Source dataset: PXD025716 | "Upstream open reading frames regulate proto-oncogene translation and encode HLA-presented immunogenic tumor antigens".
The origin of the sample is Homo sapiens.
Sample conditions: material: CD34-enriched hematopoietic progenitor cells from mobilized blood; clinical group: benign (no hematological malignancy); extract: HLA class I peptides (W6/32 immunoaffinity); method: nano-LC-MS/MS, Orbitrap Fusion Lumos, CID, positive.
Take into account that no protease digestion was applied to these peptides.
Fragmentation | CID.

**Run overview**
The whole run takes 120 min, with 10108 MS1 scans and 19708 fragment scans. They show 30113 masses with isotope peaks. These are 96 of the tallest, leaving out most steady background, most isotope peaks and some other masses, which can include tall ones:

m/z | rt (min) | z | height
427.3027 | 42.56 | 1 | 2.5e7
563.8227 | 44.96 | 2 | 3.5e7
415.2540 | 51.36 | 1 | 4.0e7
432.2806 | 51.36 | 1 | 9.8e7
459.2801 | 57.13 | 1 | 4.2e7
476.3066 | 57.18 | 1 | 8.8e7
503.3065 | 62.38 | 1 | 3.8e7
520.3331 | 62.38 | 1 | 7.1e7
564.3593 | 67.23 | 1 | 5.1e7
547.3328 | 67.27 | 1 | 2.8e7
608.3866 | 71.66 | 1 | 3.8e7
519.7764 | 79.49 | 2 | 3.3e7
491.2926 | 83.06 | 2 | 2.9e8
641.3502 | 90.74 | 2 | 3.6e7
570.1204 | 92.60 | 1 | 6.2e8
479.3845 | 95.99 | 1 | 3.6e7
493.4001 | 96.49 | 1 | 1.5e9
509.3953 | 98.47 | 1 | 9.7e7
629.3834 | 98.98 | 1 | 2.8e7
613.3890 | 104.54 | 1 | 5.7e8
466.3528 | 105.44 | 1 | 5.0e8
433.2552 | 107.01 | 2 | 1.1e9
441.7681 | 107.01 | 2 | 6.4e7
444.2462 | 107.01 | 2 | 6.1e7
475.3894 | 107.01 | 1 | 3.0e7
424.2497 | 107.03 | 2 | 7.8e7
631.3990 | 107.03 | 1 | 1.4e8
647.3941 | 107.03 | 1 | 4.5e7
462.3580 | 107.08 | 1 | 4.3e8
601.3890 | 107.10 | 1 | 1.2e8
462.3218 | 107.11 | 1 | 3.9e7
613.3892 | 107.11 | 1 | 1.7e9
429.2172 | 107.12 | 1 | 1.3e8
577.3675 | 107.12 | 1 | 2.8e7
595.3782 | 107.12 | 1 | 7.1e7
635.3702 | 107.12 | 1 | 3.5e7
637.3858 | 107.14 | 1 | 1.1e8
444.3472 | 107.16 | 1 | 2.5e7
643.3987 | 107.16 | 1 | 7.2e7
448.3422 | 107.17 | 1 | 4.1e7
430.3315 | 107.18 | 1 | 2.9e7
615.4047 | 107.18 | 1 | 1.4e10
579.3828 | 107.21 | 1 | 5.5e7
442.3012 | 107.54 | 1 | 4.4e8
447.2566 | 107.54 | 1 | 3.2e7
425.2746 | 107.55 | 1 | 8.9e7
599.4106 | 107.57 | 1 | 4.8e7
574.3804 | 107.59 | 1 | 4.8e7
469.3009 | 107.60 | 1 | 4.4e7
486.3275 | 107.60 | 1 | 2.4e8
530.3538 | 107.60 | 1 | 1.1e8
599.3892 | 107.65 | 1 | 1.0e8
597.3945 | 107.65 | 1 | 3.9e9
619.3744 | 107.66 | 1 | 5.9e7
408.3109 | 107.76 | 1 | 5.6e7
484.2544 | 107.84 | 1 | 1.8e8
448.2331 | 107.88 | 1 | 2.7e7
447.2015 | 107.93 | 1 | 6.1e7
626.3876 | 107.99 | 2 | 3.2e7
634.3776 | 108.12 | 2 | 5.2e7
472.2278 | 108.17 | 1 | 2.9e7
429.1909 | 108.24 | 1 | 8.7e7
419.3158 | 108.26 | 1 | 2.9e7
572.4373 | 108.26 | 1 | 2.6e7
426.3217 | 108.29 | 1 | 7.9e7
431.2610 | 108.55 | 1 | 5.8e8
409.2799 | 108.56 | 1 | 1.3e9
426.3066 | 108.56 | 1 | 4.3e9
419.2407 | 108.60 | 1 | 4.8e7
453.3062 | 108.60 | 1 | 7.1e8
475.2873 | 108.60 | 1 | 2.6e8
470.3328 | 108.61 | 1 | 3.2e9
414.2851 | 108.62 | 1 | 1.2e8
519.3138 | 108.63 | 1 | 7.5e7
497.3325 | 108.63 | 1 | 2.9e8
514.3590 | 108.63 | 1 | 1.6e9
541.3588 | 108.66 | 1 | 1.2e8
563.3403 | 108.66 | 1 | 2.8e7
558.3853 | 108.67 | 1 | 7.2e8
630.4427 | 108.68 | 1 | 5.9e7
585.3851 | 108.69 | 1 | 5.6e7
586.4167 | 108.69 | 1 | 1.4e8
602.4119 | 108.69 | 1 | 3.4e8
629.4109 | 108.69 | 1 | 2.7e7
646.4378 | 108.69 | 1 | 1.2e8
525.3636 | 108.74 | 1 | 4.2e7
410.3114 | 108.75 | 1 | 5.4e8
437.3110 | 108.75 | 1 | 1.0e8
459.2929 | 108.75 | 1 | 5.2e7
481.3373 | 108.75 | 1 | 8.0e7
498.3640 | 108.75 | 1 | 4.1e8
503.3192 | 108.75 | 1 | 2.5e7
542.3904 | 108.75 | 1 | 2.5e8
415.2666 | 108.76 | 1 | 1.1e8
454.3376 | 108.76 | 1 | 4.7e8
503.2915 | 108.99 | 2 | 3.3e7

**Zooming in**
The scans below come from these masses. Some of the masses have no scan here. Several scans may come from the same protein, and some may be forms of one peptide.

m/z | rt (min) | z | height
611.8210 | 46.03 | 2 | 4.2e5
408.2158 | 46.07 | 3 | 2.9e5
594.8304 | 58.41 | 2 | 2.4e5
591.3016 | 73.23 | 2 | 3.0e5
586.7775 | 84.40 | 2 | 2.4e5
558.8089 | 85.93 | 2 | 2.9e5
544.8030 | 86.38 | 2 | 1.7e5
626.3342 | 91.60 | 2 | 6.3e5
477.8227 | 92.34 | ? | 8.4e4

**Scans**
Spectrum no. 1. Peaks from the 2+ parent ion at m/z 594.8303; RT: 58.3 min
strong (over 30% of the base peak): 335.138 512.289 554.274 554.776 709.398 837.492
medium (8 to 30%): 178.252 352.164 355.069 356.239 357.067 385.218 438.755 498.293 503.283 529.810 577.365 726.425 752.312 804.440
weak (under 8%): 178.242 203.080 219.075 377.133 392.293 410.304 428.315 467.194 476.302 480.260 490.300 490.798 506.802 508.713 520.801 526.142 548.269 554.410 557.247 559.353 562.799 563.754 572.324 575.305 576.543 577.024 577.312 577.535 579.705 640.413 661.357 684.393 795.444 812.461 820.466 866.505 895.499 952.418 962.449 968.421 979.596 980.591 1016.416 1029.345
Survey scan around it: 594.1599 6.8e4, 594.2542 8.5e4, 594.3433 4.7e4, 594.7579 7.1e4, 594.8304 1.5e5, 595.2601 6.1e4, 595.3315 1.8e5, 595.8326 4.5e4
Proposed sequence: RVEPNIKWF
Confidence: 99%
Protein: Nucleolar GTP-binding protein 2 (GNL2, Q13823)
Peaks accounted for:
352.16,y2
385.22,b3
480.26,y3
503.28,b8-H2O^2
512.29,b8^2
709.40,b6
804.44,y6
820.47,b7-NH3
837.49,b7

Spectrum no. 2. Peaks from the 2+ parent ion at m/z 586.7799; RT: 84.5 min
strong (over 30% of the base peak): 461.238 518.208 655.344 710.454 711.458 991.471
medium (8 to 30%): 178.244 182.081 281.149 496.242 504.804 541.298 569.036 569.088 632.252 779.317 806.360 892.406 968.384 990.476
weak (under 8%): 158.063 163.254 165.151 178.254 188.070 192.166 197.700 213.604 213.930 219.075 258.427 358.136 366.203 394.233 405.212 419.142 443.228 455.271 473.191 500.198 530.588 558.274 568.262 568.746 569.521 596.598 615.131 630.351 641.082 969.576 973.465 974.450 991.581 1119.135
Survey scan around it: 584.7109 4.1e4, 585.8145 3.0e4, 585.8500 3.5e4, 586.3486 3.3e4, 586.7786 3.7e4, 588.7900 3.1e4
Proposed sequence: SSDEVNFLVY
Confidence: 99%
Protein: F-box-like/WD repeat-containing protein TBL1XR1 (TBL1XR1, Q9BZK7)
Peaks accounted for:
182.08,y1
281.15,y2
394.23,y3
419.14,b4
500.20,b5-H2O
518.21,b5
541.30,y4
632.25,b6
655.34,y5
779.32,b7
892.41,b8
973.47,b9-H2O
974.45,b9-NH3
991.47,b9

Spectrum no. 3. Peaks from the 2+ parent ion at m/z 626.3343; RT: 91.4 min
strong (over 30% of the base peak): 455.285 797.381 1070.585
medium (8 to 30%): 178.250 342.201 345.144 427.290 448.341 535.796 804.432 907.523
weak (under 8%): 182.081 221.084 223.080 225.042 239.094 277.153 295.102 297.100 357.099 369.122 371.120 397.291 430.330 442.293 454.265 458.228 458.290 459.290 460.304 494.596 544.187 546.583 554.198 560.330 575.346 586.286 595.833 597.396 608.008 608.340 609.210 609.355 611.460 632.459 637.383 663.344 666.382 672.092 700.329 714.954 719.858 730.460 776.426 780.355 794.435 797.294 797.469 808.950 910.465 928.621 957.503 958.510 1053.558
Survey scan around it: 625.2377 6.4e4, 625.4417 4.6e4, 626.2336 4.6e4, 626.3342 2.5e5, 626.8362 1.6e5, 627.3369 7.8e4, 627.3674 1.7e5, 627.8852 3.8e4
Proposed sequence: ILDIPNQLYY
Confidence: 99%
Protein: Helicase MOV-10 (MOV10, Q9HCE1)
Peaks accounted for:
182.08,y1
277.15,int. LY
342.20,b3
345.14,y2
427.29,a4
455.29,b4
458.23,y3
586.29,y4
666.38,b6
700.33,y5
776.43,b7-H2O
780.36,y6-NH3
794.44,b7
797.38,y6
907.52,b8
910.47,y7
1053.56,b9-NH3
1070.59,b9

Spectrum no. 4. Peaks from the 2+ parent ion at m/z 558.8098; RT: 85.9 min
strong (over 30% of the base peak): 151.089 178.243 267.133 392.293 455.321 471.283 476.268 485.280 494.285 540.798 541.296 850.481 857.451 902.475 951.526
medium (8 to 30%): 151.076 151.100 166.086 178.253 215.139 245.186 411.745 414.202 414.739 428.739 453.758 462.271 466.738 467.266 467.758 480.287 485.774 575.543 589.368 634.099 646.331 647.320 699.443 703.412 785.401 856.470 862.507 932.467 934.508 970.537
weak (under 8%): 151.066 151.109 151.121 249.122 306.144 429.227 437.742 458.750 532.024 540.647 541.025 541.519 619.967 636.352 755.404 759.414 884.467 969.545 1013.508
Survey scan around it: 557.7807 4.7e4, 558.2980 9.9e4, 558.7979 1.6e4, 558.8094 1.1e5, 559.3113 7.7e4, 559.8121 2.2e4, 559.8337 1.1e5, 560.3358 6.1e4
Proposed sequence: LTFKVNFTF
Confidence: 99%
Protein: Helicase MOV-10 (MOV10, Q9HCE1)
Peaks accounted for:
166.09,y1
215.14,b2
249.12,y2-H2O
267.13,y2
414.20,y3
467.27,b8-H2O^2
467.76,b8-NH3^2
476.27,b8^2
589.37,b5
703.41,b6
755.40,y6
850.48,b7
884.47,y7-H2O
902.48,y7
934.51,b8-NH3
951.53,b8

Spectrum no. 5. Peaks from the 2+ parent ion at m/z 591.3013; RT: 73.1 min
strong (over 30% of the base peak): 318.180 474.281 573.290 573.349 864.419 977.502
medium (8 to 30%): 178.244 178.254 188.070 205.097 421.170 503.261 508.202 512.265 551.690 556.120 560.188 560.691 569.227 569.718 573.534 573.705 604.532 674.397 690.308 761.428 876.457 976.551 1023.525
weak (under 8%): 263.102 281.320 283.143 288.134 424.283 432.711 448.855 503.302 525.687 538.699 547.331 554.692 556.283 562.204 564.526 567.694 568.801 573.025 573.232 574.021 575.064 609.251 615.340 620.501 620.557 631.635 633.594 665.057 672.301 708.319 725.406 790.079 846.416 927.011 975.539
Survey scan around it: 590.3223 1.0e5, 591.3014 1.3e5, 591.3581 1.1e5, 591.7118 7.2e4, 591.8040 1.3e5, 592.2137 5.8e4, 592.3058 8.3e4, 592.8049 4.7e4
Proposed sequence: ASFDSTVRLW
Confidence: 99%
Protein: F-box-like/WD repeat-containing protein TBL1XR1 (TBL1XR1, Q9BZK7) (or a close relative)
Peaks accounted for:
205.10,y1
263.10,int. FD
288.13,b3-H2O
318.18,y2
421.17,b4
432.71,b8^2
474.28,y3
503.26,y8-H2O^2
508.20,b5
512.27,y8^2
573.35,y4
609.25,b6
674.40,y5
690.31,b7-H2O
708.32,b7
761.43,y6
846.42,b8-H2O
864.42,b8
876.46,y7
977.50,b9
1023.53,y8

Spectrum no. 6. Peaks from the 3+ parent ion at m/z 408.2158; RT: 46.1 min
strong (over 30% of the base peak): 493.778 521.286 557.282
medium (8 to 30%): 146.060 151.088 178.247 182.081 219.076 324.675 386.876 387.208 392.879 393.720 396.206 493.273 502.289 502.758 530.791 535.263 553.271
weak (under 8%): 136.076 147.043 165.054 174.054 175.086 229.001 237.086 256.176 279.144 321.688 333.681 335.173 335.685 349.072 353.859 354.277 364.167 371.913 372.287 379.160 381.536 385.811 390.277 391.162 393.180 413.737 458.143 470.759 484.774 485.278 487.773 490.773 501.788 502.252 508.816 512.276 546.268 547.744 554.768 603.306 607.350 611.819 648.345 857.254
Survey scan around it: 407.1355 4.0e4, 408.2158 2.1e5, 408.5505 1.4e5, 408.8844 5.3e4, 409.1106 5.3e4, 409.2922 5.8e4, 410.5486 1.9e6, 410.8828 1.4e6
Proposed sequence: RVWDIRNTY
Confidence: 99%
Protein: TAF5-like RNA polymerase II p300/CBP-associated factor-associated factor 65 kDa subunit 5L (TAF5L, O75529)
Peaks accounted for:
136.08,imm. Y
182.08,y1
256.18,b2
279.14,b4^2
324.68,y5-H2O^2
333.68,y5^2
335.69,b5^2
379.16,y3-H2O
413.74,b6^2
470.76,b7^2
512.28,b8-H2O^2
521.29,b8^2
535.26,y4-H2O
553.27,y4
557.28,b4
611.82,p^2
648.35,y5-H2O

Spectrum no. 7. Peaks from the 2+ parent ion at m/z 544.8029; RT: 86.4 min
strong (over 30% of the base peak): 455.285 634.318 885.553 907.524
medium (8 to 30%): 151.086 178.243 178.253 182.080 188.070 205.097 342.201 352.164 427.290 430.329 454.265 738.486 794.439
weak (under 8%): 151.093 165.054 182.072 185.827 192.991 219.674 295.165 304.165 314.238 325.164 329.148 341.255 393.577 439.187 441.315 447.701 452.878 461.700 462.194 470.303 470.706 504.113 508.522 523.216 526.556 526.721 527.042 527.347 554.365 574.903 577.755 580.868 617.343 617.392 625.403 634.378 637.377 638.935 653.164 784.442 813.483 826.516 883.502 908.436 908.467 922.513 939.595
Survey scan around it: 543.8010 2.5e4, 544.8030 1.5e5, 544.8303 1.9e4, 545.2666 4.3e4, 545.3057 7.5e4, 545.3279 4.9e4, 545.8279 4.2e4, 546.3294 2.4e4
Relative to scan 3, this peptide measures about 163.06 Da lighter. Shared peaks include that scan's b3, b4, b7, b8 and y1. Moved by the same mass: that scan's y3 to 295.17 (y2 here), y6 to 634.32 (y5 here).
Proposed sequence: ILDIPNQLY
Confidence: 99%
Protein: Helicase MOV-10 (MOV10, Q9HCE1)
Peaks accounted for:
182.08,y1
295.17,y2
342.20,b3
427.29,a4
455.29,b4
634.32,y5
794.44,b7
907.52,b8
Probably co-isolated: KVLGGVALFW (2+), giving y1 205.10, b3 341.26, y2 352.16, b6 554.37, b7 625.40, b8 738.49, b9 885.55

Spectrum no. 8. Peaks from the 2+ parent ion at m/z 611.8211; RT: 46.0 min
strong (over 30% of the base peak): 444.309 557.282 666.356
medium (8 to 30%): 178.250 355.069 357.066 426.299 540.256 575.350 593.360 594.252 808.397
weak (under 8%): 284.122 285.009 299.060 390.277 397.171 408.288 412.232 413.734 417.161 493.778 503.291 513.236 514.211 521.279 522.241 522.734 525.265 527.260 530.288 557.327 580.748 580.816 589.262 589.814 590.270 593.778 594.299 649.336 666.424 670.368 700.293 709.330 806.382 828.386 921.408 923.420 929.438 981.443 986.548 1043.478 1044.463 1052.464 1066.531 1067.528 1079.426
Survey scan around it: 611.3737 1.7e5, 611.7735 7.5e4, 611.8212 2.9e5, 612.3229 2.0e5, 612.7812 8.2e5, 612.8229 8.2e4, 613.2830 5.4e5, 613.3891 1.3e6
The same neutral mass as scan 6, at another charge and at about the same time. Recurring here: scan 6's b4, b6^2 and b8^2.
Proposed sequence: RVWDIRNTY
Confidence: 99%
Protein: TAF5-like RNA polymerase II p300/CBP-associated factor-associated factor 65 kDa subunit 5L (TAF5L, O75529)
Peaks accounted for:
397.17,y3
413.73,b6^2
521.28,b8^2
540.26,b4-NH3
557.28,b4
649.34,y5-NH3
666.36,y5
670.37,b5
1066.53,y8
Probably co-isolated: ATEDPWKTNY (2+), giving b4 417.16, b5 514.21, y4 525.27, b6 700.29, y6 808.40, b7 828.39, y7 923.42, b8 929.44, b9 1043.48, y8 1052.46

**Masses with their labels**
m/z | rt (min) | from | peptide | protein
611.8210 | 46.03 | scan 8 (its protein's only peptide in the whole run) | RVWDIRNTY | TAF5L (rests on one peptide)
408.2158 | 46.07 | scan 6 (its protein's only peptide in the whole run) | RVWDIRNTY | TAF5L (rests on one peptide)
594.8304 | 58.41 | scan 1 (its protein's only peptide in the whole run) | RVEPNIKWF | GNL2 (rests on one peptide)
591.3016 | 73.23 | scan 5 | ASFDSTVRLW | TBL1XR1 (or a close relative)
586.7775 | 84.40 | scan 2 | SSDEVNFLVY | TBL1XR1
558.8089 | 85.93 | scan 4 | LTFKVNFTF | MOV10
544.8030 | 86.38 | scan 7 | ILDIPNQLY | MOV10
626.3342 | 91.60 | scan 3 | ILDIPNQLYY | MOV10
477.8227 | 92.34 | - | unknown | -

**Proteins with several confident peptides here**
- Scans 2 and 5: 2 peptides of F-box-like/WD repeat-containing protein TBL1XR1 (TBL1XR1, Q9BZK7). These scans cover residues 4-13 and 418-427 of its 514 residues. 1 of the peptides could also come from a close relative.
- Scans 3, 4 and 7: 3 peptides of Helicase MOV-10 (MOV10, Q9HCE1). These scans cover residues 441-449 and 738-747 of its 1003 residues.